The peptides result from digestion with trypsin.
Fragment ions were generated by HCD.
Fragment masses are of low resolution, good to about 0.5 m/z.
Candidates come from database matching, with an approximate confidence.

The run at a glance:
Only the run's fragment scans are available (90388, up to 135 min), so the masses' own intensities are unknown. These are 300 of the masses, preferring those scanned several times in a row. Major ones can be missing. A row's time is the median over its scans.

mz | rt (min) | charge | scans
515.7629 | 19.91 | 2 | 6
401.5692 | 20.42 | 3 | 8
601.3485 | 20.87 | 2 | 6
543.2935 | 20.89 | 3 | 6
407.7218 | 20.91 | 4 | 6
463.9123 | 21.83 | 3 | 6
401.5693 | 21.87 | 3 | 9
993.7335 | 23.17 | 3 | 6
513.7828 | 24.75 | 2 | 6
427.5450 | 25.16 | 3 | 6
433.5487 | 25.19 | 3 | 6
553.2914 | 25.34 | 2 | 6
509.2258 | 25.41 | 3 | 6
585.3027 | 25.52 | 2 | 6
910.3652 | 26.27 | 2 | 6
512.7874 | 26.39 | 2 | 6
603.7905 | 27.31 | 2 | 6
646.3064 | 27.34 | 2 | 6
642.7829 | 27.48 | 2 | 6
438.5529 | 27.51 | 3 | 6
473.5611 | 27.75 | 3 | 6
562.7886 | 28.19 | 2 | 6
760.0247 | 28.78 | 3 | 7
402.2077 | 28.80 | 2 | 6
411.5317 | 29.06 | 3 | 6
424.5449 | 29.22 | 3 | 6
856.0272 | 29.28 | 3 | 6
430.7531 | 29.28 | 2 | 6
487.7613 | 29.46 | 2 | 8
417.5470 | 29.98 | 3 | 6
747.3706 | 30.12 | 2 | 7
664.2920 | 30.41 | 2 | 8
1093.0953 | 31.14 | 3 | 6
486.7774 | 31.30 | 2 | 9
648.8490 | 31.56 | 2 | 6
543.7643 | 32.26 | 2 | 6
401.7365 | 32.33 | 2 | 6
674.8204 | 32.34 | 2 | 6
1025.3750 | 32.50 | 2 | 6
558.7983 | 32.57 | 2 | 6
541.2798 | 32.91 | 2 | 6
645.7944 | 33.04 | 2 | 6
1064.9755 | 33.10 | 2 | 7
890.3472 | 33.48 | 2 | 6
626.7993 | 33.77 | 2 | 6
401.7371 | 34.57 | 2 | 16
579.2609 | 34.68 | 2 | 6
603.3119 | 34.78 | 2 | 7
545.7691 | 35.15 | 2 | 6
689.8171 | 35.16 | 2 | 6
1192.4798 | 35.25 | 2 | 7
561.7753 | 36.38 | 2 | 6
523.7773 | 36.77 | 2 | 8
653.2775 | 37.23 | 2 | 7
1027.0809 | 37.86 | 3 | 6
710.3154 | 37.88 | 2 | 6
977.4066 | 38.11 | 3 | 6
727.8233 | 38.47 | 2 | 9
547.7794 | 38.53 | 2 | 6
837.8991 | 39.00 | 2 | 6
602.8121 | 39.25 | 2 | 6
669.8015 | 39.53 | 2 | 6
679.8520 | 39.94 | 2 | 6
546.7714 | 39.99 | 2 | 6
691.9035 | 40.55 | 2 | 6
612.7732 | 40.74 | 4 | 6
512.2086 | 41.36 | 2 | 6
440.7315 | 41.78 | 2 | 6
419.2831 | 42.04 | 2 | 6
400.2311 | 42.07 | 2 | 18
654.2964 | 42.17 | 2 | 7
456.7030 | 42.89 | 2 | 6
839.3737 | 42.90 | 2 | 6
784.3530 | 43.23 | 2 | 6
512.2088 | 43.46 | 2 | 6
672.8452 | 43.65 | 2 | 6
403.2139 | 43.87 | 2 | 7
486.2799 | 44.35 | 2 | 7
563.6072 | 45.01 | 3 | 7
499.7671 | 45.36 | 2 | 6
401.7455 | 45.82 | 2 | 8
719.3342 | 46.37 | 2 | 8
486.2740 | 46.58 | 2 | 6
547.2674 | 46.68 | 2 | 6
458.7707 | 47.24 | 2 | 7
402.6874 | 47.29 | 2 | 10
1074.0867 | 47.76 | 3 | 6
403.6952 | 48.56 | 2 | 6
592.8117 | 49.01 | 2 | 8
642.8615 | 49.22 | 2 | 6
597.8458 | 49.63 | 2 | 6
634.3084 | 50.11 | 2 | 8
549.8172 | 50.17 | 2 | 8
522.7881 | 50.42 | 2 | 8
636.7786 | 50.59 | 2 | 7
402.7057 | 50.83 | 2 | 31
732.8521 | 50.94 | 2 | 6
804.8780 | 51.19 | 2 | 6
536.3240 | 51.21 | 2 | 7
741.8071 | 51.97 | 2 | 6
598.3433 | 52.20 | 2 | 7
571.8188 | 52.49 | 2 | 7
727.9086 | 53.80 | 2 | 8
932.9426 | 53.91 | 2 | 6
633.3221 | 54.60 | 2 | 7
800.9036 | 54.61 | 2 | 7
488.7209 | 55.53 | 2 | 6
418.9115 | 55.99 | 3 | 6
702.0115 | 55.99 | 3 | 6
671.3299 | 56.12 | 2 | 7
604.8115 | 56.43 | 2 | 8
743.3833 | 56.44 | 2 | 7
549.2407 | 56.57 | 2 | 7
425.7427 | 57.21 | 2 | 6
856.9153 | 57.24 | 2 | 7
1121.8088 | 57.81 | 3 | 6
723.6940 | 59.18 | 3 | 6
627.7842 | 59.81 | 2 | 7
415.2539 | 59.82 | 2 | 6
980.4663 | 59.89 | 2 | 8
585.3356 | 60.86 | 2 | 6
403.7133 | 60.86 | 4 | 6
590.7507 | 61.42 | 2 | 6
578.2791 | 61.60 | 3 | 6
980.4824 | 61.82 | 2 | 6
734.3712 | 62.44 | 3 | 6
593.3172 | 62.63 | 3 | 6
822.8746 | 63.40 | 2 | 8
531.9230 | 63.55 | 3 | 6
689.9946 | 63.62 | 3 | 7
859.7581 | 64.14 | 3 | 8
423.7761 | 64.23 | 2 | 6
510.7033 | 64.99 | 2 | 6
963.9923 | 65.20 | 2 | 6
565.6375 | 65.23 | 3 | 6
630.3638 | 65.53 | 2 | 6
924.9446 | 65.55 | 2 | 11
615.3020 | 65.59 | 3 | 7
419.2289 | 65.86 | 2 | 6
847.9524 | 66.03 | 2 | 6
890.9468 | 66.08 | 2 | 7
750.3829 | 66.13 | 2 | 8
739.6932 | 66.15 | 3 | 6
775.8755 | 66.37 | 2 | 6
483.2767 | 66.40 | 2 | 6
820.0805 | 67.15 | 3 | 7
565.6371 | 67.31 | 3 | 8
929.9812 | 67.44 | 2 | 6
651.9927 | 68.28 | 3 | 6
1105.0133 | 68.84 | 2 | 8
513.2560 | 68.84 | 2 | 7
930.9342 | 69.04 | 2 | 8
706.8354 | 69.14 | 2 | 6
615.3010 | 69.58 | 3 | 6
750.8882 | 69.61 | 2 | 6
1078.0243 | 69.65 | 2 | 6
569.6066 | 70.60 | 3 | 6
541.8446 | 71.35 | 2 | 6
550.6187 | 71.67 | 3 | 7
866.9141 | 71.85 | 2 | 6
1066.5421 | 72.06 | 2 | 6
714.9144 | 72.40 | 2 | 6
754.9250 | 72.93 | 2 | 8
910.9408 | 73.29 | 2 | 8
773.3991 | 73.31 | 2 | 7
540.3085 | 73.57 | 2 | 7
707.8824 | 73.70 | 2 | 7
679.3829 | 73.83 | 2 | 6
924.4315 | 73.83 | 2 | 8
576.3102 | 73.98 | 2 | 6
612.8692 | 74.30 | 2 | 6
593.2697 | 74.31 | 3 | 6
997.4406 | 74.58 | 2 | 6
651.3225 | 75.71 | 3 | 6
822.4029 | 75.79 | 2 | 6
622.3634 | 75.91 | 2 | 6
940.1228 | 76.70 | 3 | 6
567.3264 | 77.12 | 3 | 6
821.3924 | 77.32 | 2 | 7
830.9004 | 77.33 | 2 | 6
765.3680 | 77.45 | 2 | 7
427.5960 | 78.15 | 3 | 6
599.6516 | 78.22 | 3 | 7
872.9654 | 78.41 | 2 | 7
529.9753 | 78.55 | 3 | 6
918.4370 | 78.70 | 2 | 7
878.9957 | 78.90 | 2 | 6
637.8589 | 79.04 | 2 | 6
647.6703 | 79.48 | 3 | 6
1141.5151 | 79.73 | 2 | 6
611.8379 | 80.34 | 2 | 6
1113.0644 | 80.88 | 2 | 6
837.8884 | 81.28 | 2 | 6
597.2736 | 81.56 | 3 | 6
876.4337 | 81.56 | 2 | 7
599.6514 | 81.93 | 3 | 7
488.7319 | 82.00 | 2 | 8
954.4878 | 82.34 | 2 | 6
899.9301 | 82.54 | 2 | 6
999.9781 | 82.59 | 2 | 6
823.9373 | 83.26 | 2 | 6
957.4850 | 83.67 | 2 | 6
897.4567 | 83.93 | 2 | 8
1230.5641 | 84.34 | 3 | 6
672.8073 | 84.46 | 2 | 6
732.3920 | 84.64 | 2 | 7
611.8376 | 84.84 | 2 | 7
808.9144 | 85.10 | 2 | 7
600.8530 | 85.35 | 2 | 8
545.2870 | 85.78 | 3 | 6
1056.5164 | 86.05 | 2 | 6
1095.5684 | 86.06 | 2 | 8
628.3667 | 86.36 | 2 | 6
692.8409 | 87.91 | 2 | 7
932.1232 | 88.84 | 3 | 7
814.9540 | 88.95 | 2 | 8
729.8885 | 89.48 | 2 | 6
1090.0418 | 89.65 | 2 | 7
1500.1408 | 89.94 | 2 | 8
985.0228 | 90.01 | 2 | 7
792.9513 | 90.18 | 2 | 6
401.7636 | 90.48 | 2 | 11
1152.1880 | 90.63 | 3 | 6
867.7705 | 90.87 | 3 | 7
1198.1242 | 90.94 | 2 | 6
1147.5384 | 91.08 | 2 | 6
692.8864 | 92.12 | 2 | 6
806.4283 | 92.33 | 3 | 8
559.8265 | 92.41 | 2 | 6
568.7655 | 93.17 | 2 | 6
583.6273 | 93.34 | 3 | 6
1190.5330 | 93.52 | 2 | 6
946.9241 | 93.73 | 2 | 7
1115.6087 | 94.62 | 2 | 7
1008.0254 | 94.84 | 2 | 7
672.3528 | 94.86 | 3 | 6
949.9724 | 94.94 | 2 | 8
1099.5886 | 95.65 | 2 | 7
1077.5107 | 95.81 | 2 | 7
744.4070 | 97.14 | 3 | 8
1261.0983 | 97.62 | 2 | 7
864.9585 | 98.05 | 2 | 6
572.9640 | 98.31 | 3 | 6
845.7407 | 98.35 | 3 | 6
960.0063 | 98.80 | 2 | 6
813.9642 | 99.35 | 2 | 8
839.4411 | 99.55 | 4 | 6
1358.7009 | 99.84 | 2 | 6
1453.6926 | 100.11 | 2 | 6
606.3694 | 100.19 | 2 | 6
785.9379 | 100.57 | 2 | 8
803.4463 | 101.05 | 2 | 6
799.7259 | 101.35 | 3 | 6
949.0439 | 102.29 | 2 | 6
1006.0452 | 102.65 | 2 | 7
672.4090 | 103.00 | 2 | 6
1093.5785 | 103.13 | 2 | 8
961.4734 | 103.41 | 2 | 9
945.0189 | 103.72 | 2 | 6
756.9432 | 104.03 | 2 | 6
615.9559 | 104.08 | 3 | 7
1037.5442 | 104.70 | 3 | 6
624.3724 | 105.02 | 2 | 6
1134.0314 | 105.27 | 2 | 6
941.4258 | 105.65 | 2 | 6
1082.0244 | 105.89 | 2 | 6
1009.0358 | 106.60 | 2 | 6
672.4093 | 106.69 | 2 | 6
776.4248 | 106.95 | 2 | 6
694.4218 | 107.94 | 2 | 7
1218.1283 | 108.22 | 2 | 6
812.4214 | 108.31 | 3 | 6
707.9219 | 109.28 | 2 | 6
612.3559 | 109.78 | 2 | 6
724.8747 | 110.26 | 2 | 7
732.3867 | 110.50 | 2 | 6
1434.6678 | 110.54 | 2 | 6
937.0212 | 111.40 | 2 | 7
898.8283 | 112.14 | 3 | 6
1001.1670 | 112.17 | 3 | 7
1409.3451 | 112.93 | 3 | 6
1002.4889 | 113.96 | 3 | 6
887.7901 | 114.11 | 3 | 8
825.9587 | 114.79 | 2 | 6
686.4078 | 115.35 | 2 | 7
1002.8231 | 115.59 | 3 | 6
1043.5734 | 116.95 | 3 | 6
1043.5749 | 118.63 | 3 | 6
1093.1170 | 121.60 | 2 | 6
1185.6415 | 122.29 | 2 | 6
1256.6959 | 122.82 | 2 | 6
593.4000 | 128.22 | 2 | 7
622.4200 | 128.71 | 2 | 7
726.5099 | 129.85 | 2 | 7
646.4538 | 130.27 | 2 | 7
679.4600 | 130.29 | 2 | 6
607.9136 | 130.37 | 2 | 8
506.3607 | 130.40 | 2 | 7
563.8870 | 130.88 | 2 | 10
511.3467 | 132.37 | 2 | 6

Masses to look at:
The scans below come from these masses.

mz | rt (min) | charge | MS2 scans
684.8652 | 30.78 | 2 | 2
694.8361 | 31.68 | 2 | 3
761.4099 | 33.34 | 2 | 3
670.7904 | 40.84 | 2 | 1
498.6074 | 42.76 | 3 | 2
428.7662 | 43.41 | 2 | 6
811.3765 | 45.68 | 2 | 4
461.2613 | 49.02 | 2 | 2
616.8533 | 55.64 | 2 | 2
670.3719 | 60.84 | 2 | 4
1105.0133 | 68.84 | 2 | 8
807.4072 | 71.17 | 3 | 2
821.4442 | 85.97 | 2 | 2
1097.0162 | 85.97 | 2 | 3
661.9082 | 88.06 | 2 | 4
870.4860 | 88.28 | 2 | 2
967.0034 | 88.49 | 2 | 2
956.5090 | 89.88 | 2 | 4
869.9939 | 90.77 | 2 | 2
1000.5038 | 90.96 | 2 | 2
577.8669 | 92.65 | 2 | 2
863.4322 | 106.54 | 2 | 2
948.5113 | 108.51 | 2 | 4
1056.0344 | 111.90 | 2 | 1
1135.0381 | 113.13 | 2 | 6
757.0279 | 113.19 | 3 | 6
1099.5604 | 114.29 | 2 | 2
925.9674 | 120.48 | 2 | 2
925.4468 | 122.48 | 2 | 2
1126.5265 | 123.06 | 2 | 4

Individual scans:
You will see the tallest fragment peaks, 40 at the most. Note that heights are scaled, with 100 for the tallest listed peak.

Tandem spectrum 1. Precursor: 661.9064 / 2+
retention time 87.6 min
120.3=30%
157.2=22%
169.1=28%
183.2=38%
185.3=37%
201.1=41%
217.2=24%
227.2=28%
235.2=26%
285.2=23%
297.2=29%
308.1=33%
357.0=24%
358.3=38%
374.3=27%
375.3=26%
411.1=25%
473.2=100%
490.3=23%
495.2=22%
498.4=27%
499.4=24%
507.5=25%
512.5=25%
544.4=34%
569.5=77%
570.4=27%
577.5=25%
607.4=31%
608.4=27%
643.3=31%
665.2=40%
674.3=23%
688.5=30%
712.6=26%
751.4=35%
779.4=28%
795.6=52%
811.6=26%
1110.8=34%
Annotation: y4 (498.4); y6²⁺ (357.0); y7 (811.6); b2 (201.1); y1-H2O (157.2); b2-H2O (183.2); b5 or y9²⁺ (512.5); b7 or y6 (712.6)
Proposed sequence: SLVVLVTLPPER
Chance of being right: 90%
Competing matches: nothing close

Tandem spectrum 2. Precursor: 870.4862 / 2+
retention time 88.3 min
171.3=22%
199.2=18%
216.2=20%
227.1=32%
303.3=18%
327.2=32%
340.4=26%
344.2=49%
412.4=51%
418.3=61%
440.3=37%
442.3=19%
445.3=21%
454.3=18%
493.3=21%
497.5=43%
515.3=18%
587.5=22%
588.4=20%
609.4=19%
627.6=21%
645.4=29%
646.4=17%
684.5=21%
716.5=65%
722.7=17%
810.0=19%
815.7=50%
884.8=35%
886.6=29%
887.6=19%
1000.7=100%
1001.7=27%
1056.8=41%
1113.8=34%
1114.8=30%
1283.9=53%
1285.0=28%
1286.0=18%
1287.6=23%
Annotation: y3 (303.3); y4 (418.3); y7 (645.4); y8 (716.5); y9 (815.7); y10 (886.6); y11 (1000.7); y12 (1113.8); y14 (1283.9); b2 (216.2); b3 (344.2); b6 (627.6); b2-NH3 (199.2); b3-NH3 (327.2); b4-NH3 (440.3); b5-NH3 (497.5); b6-H2O (609.4); b7-H2O (722.7); y10 iso1 (887.6); y11 iso1 (1001.7); y12 iso1 (1114.8); y14 iso1 (1285.0)
Proposed sequence: QSQIGLINAVAGGIN(+0.98)GVK
Chance of being right: 98%
Competing matches: nothing close

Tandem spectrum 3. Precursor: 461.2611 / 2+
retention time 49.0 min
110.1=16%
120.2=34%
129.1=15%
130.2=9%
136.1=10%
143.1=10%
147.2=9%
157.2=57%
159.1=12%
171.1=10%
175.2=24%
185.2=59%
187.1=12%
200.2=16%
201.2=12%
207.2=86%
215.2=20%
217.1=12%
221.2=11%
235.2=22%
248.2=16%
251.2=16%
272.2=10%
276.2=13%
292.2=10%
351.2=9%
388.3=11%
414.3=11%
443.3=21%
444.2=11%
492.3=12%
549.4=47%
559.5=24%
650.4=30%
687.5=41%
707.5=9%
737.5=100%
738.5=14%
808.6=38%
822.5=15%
Annotation: y1 (175.2); y4 (492.3); y5 (549.4); y6 (650.4); y7 (737.5); y8 (808.6); b2 (185.2); b3 (272.2); a2 or y1-H2O (157.2); F immonium (120.2); y7 iso1 (738.5)
Proposed sequence: LASTGGFLR
Chance of being right: 99%
Competing matches: nothing close

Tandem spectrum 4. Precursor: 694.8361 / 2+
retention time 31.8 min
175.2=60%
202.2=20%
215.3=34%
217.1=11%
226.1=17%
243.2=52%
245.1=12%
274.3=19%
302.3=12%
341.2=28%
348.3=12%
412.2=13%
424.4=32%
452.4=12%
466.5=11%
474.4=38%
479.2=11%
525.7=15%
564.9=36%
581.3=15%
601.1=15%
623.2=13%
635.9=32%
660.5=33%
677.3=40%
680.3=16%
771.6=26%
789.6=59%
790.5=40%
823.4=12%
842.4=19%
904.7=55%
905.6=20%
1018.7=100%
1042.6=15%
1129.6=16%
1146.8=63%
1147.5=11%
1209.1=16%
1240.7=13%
Annotation: y1 (175.2); y2 (274.3); y4 (474.4); y6 (660.5); y7 (789.6); y8 (904.7); y9 (1018.7); y10 (1146.8); b2 (243.2); y7-H2O (771.6); y10-NH3 (1129.6); a2 (215.3); y8 iso1 (905.6)
Proposed sequence: IEQNDEGETVVR
Chance of being right: 99%
Competing matches: nothing close

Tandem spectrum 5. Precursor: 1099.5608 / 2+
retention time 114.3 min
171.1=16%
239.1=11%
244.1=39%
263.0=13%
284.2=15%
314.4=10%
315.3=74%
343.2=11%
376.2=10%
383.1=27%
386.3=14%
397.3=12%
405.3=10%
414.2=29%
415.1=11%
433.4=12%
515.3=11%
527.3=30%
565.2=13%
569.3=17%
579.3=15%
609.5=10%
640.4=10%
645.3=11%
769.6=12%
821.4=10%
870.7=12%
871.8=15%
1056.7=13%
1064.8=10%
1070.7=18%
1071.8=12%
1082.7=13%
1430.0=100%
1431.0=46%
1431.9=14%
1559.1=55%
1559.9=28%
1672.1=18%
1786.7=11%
Annotation: y7 (870.7); y9 (1070.7); y12 (1430.0); y13 (1559.1); y14 (1672.1); b2 (244.1); b3 (315.3); b4 (414.2); b5 (527.3); b6 (640.4); b4-NH3 (397.3); a4 (386.3); y6 or b7 (769.6); b4 iso1 (415.1); y9 iso1 (1071.8); y12 iso1 (1431.0); y13 iso1 (1559.9)
Proposed sequence: DQAVLIEPFDTVTVQGFYR
Chance of being right: 99%
Competing matches: nothing close

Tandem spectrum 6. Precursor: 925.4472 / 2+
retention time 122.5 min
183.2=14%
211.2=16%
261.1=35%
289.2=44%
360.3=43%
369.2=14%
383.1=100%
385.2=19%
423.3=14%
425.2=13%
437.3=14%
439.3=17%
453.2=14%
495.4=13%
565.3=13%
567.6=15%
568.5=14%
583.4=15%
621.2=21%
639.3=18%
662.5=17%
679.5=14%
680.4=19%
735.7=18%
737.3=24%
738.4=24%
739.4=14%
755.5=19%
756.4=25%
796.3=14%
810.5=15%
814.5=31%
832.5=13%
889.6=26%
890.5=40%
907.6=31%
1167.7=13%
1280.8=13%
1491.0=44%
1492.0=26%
Annotation: y4 (495.4); y7 (810.5); y10 (1167.7); y11 (1280.8); y13 (1491.0); b2 (289.2); b3 (360.3); b4-H2O (439.3); a2 (261.1); y13 iso1 (1492.0)
Proposed sequence: (+27.99)-M(+15.99)IAPILDEIADEYQGK
Chance of being right: 35%
Competing matches: something else (prob. 65%)

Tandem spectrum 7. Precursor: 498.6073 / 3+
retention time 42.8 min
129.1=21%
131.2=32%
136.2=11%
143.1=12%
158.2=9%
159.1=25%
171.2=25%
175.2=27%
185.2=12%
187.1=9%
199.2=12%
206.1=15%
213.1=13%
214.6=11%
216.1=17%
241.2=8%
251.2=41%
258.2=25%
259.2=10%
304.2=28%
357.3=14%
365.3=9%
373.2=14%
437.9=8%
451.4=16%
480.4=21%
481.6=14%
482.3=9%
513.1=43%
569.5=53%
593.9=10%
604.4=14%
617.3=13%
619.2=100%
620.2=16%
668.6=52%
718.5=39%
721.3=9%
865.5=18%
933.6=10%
Annotation: y1 (175.2); y2 (304.2); y9²⁺ (513.1); y10²⁺ (569.5); y11²⁺ (619.2); y12²⁺ (668.6); b2 (159.1); b3 (258.2); b4 (357.3); a2 (131.2)
Proposed sequence: SAVVLPSGPRPEER
Chance of being right: 90%
Competing matches: nothing close

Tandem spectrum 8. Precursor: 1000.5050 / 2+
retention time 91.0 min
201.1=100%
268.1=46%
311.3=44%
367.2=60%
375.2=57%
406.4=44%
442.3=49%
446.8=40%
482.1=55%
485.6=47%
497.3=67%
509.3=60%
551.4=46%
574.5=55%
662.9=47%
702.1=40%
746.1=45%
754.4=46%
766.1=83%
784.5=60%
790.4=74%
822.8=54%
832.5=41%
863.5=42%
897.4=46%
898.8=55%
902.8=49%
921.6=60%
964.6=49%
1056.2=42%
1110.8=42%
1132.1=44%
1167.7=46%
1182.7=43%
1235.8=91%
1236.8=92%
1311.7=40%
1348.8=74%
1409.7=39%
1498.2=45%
Annotation: y3 (375.2); y12 (1235.8); y13 (1348.8); b2 (201.1); b9 (822.8)
Proposed sequence: EALGPALIGMDASEQAAIDK
Chance of being right: 90%
Competing matches: nothing close

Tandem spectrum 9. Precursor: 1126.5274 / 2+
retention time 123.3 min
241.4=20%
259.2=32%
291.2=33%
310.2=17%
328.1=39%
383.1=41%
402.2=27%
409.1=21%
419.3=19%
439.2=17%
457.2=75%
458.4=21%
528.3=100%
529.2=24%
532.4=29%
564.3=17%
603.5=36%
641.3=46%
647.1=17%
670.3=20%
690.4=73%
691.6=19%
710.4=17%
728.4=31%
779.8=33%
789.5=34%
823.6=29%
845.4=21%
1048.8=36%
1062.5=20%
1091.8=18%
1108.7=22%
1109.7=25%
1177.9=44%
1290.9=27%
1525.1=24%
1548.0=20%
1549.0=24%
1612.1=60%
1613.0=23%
Annotation: y3 (291.2); y4 (419.3); y5 (532.4); y6 (603.5); y7 (690.4); y8 (789.5); y10 (1048.8); y11 (1177.9); y12 (1290.9); y14 (1525.1); y15 (1612.1); b3 (328.1); b4 (457.2); b5 (528.3); b6 (641.3); b7 (728.4); y4-NH3 (402.2); b3-H2O (310.2); b4-H2O (439.2); b7-H2O (710.4); b4 iso1 (458.4); b5 iso1 (529.2); y15 iso1 (1613.0)
Proposed sequence: (-17.03)-QSEEAISSM(+15.99)LEC(+57.02)VVSALQSGK
Chance of being right: 99%
Competing matches: nothing close

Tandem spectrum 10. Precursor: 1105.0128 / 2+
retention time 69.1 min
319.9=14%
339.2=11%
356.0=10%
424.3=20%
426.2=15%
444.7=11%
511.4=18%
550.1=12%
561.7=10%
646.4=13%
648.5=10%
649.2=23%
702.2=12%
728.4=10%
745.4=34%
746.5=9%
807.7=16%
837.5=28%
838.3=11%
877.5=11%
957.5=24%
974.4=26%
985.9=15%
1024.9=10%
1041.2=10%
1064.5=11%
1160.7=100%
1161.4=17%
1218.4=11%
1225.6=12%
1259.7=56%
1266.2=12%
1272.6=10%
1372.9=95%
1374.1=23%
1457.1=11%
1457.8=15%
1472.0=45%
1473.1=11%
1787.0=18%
Annotation: y7 (745.4); y9 (974.4); y11 (1160.7); y12 (1259.7); y13 (1372.9); y14 (1472.0); y16²⁺ (807.7); b3 (424.3); b8 (837.5); y7-NH3 (728.4); y9-NH3 (957.5); b6-H2O (649.2); y7 iso1 (746.5); y14 iso1 (1473.1)
Proposed sequence: FEM(+15.99)GDAAVLVSVNDGPNNTSR
Chance of being right: 90%
Competing matches: nothing close

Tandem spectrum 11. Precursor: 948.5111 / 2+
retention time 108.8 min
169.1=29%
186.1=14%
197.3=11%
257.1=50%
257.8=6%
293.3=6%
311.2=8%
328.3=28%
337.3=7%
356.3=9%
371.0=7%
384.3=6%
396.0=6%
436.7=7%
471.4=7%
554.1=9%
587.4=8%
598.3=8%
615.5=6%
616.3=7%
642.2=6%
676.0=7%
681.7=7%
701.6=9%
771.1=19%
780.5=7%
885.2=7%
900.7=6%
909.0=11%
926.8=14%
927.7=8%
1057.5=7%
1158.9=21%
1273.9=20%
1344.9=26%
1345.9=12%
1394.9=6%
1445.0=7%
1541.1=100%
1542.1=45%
Annotation: y5 (587.4); y8 (926.8); y10 (1158.9); y11 (1273.9); y12 (1344.9); y14 (1541.1); y14²⁺ (771.1); b3 (257.1); b4 (356.3); a4 (328.3); a14 (1394.9); y8 iso1 (927.7); y12 iso1 (1345.9); y14 iso1 (1542.1)
Proposed sequence: AANVPVADTMPEIIDLVK
Chance of being right: 85%
Competing matches: something else (prob. 15%)

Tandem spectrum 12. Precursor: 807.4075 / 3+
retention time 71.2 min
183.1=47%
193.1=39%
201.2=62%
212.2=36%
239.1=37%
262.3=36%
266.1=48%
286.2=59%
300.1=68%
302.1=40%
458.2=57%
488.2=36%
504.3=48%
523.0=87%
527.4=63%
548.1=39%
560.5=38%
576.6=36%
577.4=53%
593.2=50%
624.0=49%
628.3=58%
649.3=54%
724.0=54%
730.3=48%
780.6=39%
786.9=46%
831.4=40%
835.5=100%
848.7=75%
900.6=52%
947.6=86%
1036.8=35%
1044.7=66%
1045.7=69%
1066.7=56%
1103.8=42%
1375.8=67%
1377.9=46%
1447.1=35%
Annotation: y2 (262.3); y5 (577.4); y9 (947.6); y10 (1044.7); y10²⁺ (523.0); b3 (286.2); b8 (835.5); b11 (1103.8); b14 (1375.8)
Proposed sequence: GDILVHAEGPNSGQPVTVADLSDK isolated at M+1
Chance of being right: 75%
Competing matches: something else (prob. 25%)

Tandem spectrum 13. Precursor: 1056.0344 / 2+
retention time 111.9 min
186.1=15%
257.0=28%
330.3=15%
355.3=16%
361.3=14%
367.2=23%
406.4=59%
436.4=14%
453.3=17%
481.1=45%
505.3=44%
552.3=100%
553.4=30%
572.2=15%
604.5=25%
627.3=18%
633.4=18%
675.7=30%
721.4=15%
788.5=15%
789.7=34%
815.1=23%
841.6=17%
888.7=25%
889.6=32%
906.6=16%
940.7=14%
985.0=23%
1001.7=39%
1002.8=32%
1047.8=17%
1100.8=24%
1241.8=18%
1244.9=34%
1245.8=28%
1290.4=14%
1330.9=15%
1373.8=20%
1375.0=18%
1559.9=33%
Annotation: y4 (406.4); y5 (505.3); y6 (604.5); y7 (675.7); y8 (789.7); y9 (888.7); y10 (1001.7); y11 (1100.8); y13 (1244.9); y14 (1373.8); y16 (1559.9); b4 (367.2); b5 (481.1); b6 (552.3); b8-NH3 (721.4); b10-H2O (906.6); a5 (453.3); b6 iso1 (553.4); y10 iso1 (1002.8); y13 iso1 (1245.8); y14 iso1 (1375.0)
Proposed sequence: (-17.03)-QIAANAGEEGSVIVNAVVGSDK
Chance of being right: 99%
Competing matches: nothing close

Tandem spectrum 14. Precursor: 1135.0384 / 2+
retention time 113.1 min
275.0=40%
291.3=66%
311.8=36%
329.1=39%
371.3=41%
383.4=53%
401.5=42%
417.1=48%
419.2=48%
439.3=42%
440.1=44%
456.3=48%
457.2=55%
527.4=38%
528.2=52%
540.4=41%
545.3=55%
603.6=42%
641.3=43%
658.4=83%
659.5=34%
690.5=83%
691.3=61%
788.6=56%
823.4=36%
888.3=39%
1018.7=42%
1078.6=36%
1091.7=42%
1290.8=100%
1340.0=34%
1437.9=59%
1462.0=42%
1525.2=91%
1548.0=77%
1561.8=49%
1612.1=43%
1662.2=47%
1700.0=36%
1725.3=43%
Against scan 9, this peptide measures about 17.02 Da heavier. Shared peaks include that scan's y3, y4, y6, y7, y12 and y15. Moved by the same mass: scan 9's b5 to 545.3, b6 to 658.4.
Annotation: y3 (291.3); y4 (419.2); y6 (603.6); y7 (690.5); y12 (1290.8); y13 (1437.9); y15 (1612.1); b5 (545.3); b6 (658.4); b4-H2O (456.3); b5-H2O (527.4); b6-NH3 (641.3); b14-H2O (1561.8); b6 iso1 (659.5)
Proposed sequence: QSEEAISSM(+15.99)LEC(+57.02)VVSALQSGK
Chance of being right: 90%
Competing matches: nothing close

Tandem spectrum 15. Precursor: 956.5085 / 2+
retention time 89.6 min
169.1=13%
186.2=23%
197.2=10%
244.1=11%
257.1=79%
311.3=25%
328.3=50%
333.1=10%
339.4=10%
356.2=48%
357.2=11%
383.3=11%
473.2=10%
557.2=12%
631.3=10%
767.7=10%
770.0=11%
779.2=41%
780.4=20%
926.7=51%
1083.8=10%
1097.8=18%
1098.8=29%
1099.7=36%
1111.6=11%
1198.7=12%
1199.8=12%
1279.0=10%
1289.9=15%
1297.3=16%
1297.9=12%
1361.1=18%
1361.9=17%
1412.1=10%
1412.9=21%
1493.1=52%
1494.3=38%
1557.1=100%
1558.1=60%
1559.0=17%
Against scan 11, the neutral mass is about 15.99 Da heavier. Recurring here: that scan's b3, b4 and y8. Moved by the same mass, divided by the ion's charge: scan 11's y11 to 1289.9, y12 to 1361.1, y14 to 1557.1, y14²⁺ to 779.2.
Annotation: y8 (926.7); y11 (1289.9); y12 (1361.1); y14 (1557.1); y14²⁺ (779.2); b3 (257.1); b4 (356.2); b11 (1083.8); b4-NH3 (339.4); a4 (328.3); b4 iso1 (357.2); y14 iso1 (1558.1)
Proposed sequence: AANVPVADTM(+15.99)PEIIDLVK
Chance of being right: 90%
Competing matches: nothing close

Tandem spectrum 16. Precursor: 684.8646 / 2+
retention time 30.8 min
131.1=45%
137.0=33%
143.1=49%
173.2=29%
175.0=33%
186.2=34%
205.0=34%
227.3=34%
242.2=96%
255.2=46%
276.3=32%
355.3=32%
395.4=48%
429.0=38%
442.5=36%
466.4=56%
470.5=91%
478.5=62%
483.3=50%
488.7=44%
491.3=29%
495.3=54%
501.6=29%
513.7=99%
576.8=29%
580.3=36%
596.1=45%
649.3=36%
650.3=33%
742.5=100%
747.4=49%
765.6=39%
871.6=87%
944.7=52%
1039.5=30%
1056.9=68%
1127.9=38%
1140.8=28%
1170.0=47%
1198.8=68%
Annotation: y1 (175.0); y4 (470.5); y7 (742.5); y8 (871.6); y10 (1056.9); y11 (1127.9); y12 (1198.8); b3 (242.2); y9-H2O²⁺ (491.3); y10-NH3 (1039.5); a2 (143.1)
Proposed sequence: AVAAGQENSAPVVR
Chance of being right: 99%
Competing matches: nothing close

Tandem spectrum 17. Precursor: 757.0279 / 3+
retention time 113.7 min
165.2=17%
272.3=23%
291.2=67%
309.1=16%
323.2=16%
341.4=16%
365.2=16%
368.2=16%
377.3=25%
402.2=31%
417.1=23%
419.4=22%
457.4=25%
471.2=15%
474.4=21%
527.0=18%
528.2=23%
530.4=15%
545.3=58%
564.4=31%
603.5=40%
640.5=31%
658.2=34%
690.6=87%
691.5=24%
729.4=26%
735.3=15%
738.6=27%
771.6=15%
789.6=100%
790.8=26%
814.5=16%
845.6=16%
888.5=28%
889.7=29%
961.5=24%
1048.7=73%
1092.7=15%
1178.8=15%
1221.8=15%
The same neutral mass as scan 14, at another charge. Recurring here: that scan's b5, b6, y3, y4, y6 and y7.
Annotation: y3 (291.2); y4 (419.4); y6 (603.5); y7 (690.6); y8 (789.6); y9 (888.5); y10 (1048.7); b4 (474.4); b5 (545.3); b6 (658.2); b10 (1092.7); b11 (1221.8); y8-H2O (771.6); y17-H2O²⁺ (889.7); b4-NH3 (457.4); b5-NH3 (528.2); b6-H2O (640.5); b8-H2O (814.5); b9-H2O (961.5)
Proposed sequence: QSEEAISSM(+15.99)LEC(+57.02)VVSALQSGK
Chance of being right: 99%
Competing matches: nothing close

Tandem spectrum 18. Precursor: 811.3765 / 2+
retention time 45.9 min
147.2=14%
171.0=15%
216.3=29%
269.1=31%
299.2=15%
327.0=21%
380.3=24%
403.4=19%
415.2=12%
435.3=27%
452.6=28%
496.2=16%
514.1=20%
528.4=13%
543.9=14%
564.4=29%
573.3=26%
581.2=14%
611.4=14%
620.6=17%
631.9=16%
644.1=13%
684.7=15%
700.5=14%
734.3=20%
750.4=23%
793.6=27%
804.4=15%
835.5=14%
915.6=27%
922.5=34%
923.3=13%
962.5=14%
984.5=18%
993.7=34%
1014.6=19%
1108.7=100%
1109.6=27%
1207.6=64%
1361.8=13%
Annotation: y3 (435.3); y4 (564.4); y6 (750.4); y8 (922.5); y9 (993.7); y10 (1108.7); y11 (1207.6); b3 (216.3); b5 (415.2); b6 (514.1); b8 (700.5); b4-H2O (269.1); b6-H2O (496.2); b7-H2O (611.4); y10 iso1 (1109.6)
Proposed sequence: SGAAQVDAGDSVEPYR
Chance of being right: 99%
Competing matches: nothing close

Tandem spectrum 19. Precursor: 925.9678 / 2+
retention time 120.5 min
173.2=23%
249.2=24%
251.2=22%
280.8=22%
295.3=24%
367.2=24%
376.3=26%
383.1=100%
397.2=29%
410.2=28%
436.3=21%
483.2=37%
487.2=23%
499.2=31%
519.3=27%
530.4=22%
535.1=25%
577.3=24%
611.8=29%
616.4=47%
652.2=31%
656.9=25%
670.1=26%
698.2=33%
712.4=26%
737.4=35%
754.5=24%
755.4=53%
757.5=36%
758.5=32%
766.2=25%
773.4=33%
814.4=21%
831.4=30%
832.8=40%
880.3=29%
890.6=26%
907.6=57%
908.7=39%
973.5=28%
Annotation: y5 (519.3); y6 (616.4); y10 (973.5); y10²⁺ (487.2); b3 (376.3); a6 (737.4)
Proposed sequence: DFLFELLSQAAPSGAER
Chance of being right: 90%
Competing matches: nothing close

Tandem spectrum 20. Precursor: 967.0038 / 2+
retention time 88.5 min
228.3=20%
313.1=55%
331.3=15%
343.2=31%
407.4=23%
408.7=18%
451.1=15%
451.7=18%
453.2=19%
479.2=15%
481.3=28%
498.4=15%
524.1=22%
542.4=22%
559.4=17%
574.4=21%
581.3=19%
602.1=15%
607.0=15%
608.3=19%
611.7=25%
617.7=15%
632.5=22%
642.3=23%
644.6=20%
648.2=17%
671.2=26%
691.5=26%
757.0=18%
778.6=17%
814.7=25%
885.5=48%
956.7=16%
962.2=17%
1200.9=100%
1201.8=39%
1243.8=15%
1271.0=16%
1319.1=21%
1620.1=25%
Annotation: y3 (331.3); y5 (542.4); y6 (671.2); y8 (885.5); y9 (956.7); y9²⁺ (479.2); y11 (1200.9); y15 (1620.1); b4 (313.1); b13-H2O (1243.8); y11 iso1 (1201.8)
Proposed sequence: AGALAANYPFATIEPNVGR isolated at M+1
Chance of being right: 85%
Competing matches: something else (prob. 15%)

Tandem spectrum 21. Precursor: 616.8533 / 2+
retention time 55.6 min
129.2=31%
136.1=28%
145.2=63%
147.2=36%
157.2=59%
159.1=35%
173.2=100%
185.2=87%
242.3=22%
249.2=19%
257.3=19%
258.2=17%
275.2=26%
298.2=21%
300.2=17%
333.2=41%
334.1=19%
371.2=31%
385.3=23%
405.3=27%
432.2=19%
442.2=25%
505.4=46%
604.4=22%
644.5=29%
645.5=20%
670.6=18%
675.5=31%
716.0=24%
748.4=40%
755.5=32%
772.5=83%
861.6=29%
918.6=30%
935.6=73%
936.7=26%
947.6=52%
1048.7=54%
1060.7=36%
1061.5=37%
Annotation: y1 (147.2); y3 (275.2); y6 (644.5); y7 (772.5); y8 (935.6); y9 (1048.7); b2 (185.2); b3 (298.2); y1-H2O (129.2); y3-H2O (257.3); a2 (157.2); Y immonium (136.1); y8 iso1 (936.7)
Proposed sequence: LALYQQQLGAK
Chance of being right: 99%
Competing matches: nothing close

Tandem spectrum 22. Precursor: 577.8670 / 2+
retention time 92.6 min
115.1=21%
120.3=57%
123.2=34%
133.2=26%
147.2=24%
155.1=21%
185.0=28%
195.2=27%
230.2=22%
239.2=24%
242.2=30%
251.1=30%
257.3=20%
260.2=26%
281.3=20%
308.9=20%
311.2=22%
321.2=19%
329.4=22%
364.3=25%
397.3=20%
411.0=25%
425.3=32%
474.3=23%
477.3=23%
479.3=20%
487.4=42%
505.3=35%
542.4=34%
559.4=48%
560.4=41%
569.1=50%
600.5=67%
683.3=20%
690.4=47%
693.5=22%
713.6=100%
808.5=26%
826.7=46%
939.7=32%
Annotation: y4 (487.4); y5 (600.5); y6 (713.6); y7 (826.7); y8 (939.7); b3 (329.4); b3-H2O (311.2); b4-NH3 (425.3); prec-H2O²⁺ (569.1)
Proposed sequence: QSLLLILQAR
Chance of being right: 98%
Competing matches: nothing close

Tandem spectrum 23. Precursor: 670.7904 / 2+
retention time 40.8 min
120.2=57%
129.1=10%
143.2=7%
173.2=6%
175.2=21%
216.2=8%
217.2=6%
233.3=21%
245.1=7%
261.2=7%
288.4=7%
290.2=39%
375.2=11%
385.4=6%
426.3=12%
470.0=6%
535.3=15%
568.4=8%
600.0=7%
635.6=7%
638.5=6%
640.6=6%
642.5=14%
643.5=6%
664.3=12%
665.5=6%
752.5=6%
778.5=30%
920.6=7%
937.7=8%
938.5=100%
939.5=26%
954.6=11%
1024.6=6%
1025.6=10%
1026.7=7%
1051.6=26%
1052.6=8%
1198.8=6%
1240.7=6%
Annotation: y1 (175.2); y3 (375.2); y4 (535.3); y5 (664.3); y6 (778.5); y7 (938.5); y7²⁺ (470.0); y8 (1051.6); y9²⁺ (600.0); y10²⁺ (635.6); b2 (143.2); b3 (290.2); b4-H2O (385.4); F immonium (120.2); y5 iso1 (665.5); y7 iso1 (939.5); y8 iso1 (1052.6)
Proposed sequence: AAFIC(+57.02)NEC(+57.02)AER
Chance of being right: 99%
Competing matches: nothing close

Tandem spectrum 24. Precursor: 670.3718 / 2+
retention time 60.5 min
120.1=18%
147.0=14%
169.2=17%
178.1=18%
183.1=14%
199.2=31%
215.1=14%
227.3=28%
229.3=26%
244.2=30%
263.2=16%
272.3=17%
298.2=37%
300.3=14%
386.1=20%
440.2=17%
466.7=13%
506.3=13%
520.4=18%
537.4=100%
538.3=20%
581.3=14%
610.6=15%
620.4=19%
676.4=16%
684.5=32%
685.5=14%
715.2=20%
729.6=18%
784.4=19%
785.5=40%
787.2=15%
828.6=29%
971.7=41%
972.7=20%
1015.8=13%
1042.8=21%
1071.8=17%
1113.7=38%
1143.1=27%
Annotation: y4 (440.2); y5 (537.4); y6 (684.5); y7 (785.5); y9 (971.7); y11 (1113.7); b2 (227.3); b3 (298.2); y2-NH3 (229.3); y5-NH3 (520.4); a2 (199.2); F immonium (120.1); y5 iso1 (538.3); y6 iso1 (685.5); y9 iso1 (972.7)
Proposed sequence: LLAAGETFPPPAR
Chance of being right: 99%
Competing matches: nothing close

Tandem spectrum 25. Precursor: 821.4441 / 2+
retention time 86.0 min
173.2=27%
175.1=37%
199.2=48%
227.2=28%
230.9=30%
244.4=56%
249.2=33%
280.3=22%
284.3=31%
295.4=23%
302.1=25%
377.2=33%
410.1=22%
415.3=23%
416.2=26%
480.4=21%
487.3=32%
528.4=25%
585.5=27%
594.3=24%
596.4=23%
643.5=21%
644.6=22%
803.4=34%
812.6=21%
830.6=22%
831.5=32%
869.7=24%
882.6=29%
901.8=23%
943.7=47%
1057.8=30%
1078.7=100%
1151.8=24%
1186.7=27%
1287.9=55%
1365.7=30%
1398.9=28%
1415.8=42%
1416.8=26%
Annotation: y1 (175.1); y4 (416.2); y8 (830.6); y9 (943.7); y10 (1057.8); y11 (1186.7); y12 (1287.9); y14 (1415.8); b2 (227.2); b3 (284.3); b6 (585.5); b9 (869.7); y14-NH3 (1398.9); a2 (199.2); y6 or y12²⁺ (644.6); y14 iso1 (1416.8)
Proposed sequence: LIGATENLGELDGALR
Chance of being right: 99%
Competing matches: nothing close

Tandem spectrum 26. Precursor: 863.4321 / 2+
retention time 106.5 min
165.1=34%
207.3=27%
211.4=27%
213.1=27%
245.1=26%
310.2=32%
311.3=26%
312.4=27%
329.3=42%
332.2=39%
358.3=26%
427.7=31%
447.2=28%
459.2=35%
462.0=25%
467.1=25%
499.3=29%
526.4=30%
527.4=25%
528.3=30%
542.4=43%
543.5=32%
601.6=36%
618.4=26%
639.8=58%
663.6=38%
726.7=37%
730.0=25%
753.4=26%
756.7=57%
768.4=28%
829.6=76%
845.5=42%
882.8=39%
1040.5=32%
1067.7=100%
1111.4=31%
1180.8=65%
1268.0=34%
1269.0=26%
Annotation: y2 (310.2); y4 (526.4); y5 (639.8); y6 (768.4); y9 (1067.7); y10 (1180.8); y11 (1268.0); y13²⁺ (756.7); b3 (312.4); b4 (459.2); b8 (845.5); b5-H2O (528.3); y11 iso1 (1269.0)
Proposed sequence: VDPFSIGELEITDYK
Chance of being right: 99%
Competing matches: nothing close

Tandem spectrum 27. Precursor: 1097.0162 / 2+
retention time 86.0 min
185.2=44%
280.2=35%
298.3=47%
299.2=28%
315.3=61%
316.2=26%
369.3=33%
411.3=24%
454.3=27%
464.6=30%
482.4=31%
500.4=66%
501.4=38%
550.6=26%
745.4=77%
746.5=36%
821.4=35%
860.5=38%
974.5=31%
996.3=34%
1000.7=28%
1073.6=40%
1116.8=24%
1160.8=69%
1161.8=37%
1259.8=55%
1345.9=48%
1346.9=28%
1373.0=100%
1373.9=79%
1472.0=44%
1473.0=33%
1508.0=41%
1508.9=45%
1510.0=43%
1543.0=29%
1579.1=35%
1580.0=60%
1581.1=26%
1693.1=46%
Relative to scan 10, the neutral mass is about 15.99 Da lighter. Recurring here: that scan's y7, y9, y11, y12, y13 and y14. Shifted by that mass: that scan's b8 to 821.4.
Annotation: y7 (745.4); y8 (860.5); y9 (974.5); y10 (1073.6); y11 (1160.8); y12 (1259.8); y13 (1373.0); y14 (1472.0); y15 (1543.0); b8 (821.4); y7 iso1 (746.5); y11 iso1 (1161.8); y13 iso1 (1373.9); y14 iso1 (1473.0)
Proposed sequence: FEMGDAAVLVSVNDGPNNTSR
Chance of being right: 90%
Competing matches: nothing close

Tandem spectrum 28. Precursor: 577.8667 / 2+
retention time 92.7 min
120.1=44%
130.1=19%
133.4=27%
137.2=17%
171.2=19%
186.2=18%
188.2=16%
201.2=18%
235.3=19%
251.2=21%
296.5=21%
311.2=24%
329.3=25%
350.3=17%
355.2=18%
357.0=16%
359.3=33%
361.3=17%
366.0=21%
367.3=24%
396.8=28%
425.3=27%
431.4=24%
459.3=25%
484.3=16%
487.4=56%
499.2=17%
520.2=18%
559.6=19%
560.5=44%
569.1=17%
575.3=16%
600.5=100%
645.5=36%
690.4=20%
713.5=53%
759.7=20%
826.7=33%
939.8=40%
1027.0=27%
Same precursor as scan 22 and at about the same time. The peaks in common include scan 22's b3, y4, y5, y6, y7 and y8.
Annotation: y4 (487.4); y5 (600.5); y6 (713.5); y7 (826.7); y8 (939.8); b3 (329.3); b3-H2O (311.2); b4-NH3 (425.3); a2 (188.2); prec-H2O²⁺ (569.1)
Proposed sequence: QSLLLILQAR
Chance of being right: 99%
Competing matches: nothing close

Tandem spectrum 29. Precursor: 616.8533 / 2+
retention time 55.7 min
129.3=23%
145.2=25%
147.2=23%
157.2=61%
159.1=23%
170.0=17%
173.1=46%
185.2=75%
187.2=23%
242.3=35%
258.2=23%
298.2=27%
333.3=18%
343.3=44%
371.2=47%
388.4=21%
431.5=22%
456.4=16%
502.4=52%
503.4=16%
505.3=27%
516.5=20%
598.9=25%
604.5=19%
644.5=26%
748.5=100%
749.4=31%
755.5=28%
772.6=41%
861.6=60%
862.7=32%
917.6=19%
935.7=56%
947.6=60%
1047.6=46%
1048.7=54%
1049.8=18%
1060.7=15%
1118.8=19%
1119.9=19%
The same precursor as scan 21 and at about the same time. Recurring here: that scan's b2, y1, y6, y7, y8 and y9.
Annotation: y1 (147.2); y4 (388.4); y5 (516.5); y6 (644.5); y7 (772.6); y8 (935.7); y9 (1048.7); y10 (1119.9); b2 (185.2); y1-H2O (129.3); y3-NH3 (258.2); y7-NH3 (755.5); y8-H2O (917.6); a2 (157.2); y9 iso1 (1049.8)
Proposed sequence: LALYQQQLGAK
Chance of being right: 99%
Competing matches: nothing close

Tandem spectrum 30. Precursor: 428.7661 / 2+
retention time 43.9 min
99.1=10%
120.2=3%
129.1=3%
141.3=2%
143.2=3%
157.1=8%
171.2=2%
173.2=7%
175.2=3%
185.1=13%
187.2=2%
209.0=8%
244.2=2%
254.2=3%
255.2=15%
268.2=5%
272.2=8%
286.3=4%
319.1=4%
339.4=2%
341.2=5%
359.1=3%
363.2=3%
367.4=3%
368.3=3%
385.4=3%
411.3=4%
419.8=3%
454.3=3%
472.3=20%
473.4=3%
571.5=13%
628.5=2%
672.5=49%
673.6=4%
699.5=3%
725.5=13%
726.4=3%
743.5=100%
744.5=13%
Annotation: y1 (175.2); y3 (359.1); y4 (472.3); y6 (672.5); y7 (743.5); b2 (185.1); b4 (385.4); y7-H2O (725.5); b4-H2O (367.4); a2 or y1-H2O (157.1); y4 iso1 (473.4); y6 iso1 (673.6); y7 iso1 (744.5)
Proposed sequence: LAAELALR
Chance of being right: 60%
Competing matches: LAAELLAR (prob. 35%)

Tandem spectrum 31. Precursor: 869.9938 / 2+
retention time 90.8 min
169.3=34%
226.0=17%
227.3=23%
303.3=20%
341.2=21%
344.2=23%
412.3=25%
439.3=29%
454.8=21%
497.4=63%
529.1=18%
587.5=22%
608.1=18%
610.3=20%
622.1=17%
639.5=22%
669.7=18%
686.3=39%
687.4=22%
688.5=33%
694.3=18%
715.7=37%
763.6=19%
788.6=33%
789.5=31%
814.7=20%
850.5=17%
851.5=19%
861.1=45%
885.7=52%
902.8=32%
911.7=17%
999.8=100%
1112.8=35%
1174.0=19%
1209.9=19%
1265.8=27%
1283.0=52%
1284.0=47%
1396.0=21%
Annotation: y3 (303.3); y6 (587.5); y8 (715.7); y9 (814.7); y10 (885.7); y11 (999.8); y12 (1112.8); y14 (1283.0); y15 (1396.0); b3 (344.2); b13 (1209.9); y14-NH3 (1265.8); b4-H2O (439.3); b5-NH3 (497.4); b6-NH3 (610.3); prec-H2O²⁺ (861.1); y14 iso1 (1284.0)
Proposed sequence: QSQIGLINAVAGGINGVK
Chance of being right: 99%
Competing matches: nothing close

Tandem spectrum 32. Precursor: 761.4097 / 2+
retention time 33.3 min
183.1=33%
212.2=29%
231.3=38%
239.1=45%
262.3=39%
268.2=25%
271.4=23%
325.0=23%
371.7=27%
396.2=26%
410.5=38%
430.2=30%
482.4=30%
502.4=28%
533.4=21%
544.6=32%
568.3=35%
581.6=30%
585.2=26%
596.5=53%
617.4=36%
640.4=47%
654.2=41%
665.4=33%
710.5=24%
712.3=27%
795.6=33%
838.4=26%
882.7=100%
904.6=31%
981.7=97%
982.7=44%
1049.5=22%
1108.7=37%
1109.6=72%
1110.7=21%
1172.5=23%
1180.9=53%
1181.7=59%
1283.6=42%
Annotation: y6 (596.5); y8 (795.6); y9 (882.7); y10 (981.7); y11 (1109.6); y12 (1180.9); b7 (640.4); y4-H2O (410.5); b4-NH3 (325.0); b5-NH3 (396.2); b8-NH3 (710.5); y5-NH3 or y10-H2O²⁺ (482.4); y10 iso1 (982.7); y11 iso1 (1110.7)
Proposed sequence: AAAQAQVSAQPAGPVR
Chance of being right: 90%
Competing matches: nothing close

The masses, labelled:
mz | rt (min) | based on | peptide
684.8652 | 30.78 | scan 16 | AVAAGQENSAPVVR
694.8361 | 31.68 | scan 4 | IEQNDEGETVVR
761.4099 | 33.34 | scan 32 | AAAQAQVSAQPAGPVR
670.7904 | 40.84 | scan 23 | AAFIC(+57.02)NEC(+57.02)AER
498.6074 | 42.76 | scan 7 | SAVVLPSGPRPEER
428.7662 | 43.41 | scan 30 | LAAELALR (uncertain)
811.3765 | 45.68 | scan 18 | SGAAQVDAGDSVEPYR
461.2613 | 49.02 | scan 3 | LASTGGFLR
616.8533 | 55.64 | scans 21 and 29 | LALYQQQLGAK
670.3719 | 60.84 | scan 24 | LLAAGETFPPPAR
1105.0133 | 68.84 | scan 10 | FEM(+15.99)GDAAVLVSVNDGPNNTSR
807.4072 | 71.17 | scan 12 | GDILVHAEGPNSGQPVTVADLSDK isolated at M+1 (uncertain)
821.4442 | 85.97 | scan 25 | LIGATENLGELDGALR
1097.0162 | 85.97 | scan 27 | FEMGDAAVLVSVNDGPNNTSR
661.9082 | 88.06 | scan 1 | SLVVLVTLPPER
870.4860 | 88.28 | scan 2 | QSQIGLINAVAGGIN(+0.98)GVK
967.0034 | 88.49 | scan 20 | AGALAANYPFATIEPNVGR isolated at M+1
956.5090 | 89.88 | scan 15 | AANVPVADTM(+15.99)PEIIDLVK
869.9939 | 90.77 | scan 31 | QSQIGLINAVAGGINGVK
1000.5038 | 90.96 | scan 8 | EALGPALIGMDASEQAAIDK
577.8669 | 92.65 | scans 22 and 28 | QSLLLILQAR
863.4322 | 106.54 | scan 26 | VDPFSIGELEITDYK
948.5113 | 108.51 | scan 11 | AANVPVADTMPEIIDLVK
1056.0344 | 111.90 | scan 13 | (-17.03)-QIAANAGEEGSVIVNAVVGSDK
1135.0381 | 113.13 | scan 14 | QSEEAISSM(+15.99)LEC(+57.02)VVSALQSGK
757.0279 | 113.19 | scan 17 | QSEEAISSM(+15.99)LEC(+57.02)VVSALQSGK
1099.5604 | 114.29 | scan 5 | DQAVLIEPFDTVTVQGFYR
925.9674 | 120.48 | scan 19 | DFLFELLSQAAPSGAER
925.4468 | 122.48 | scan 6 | (+27.99)-M(+15.99)IAPILDEIADEYQGK (only a guess)
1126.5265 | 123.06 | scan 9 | (-17.03)-QSEEAISSM(+15.99)LEC(+57.02)VVSALQSGK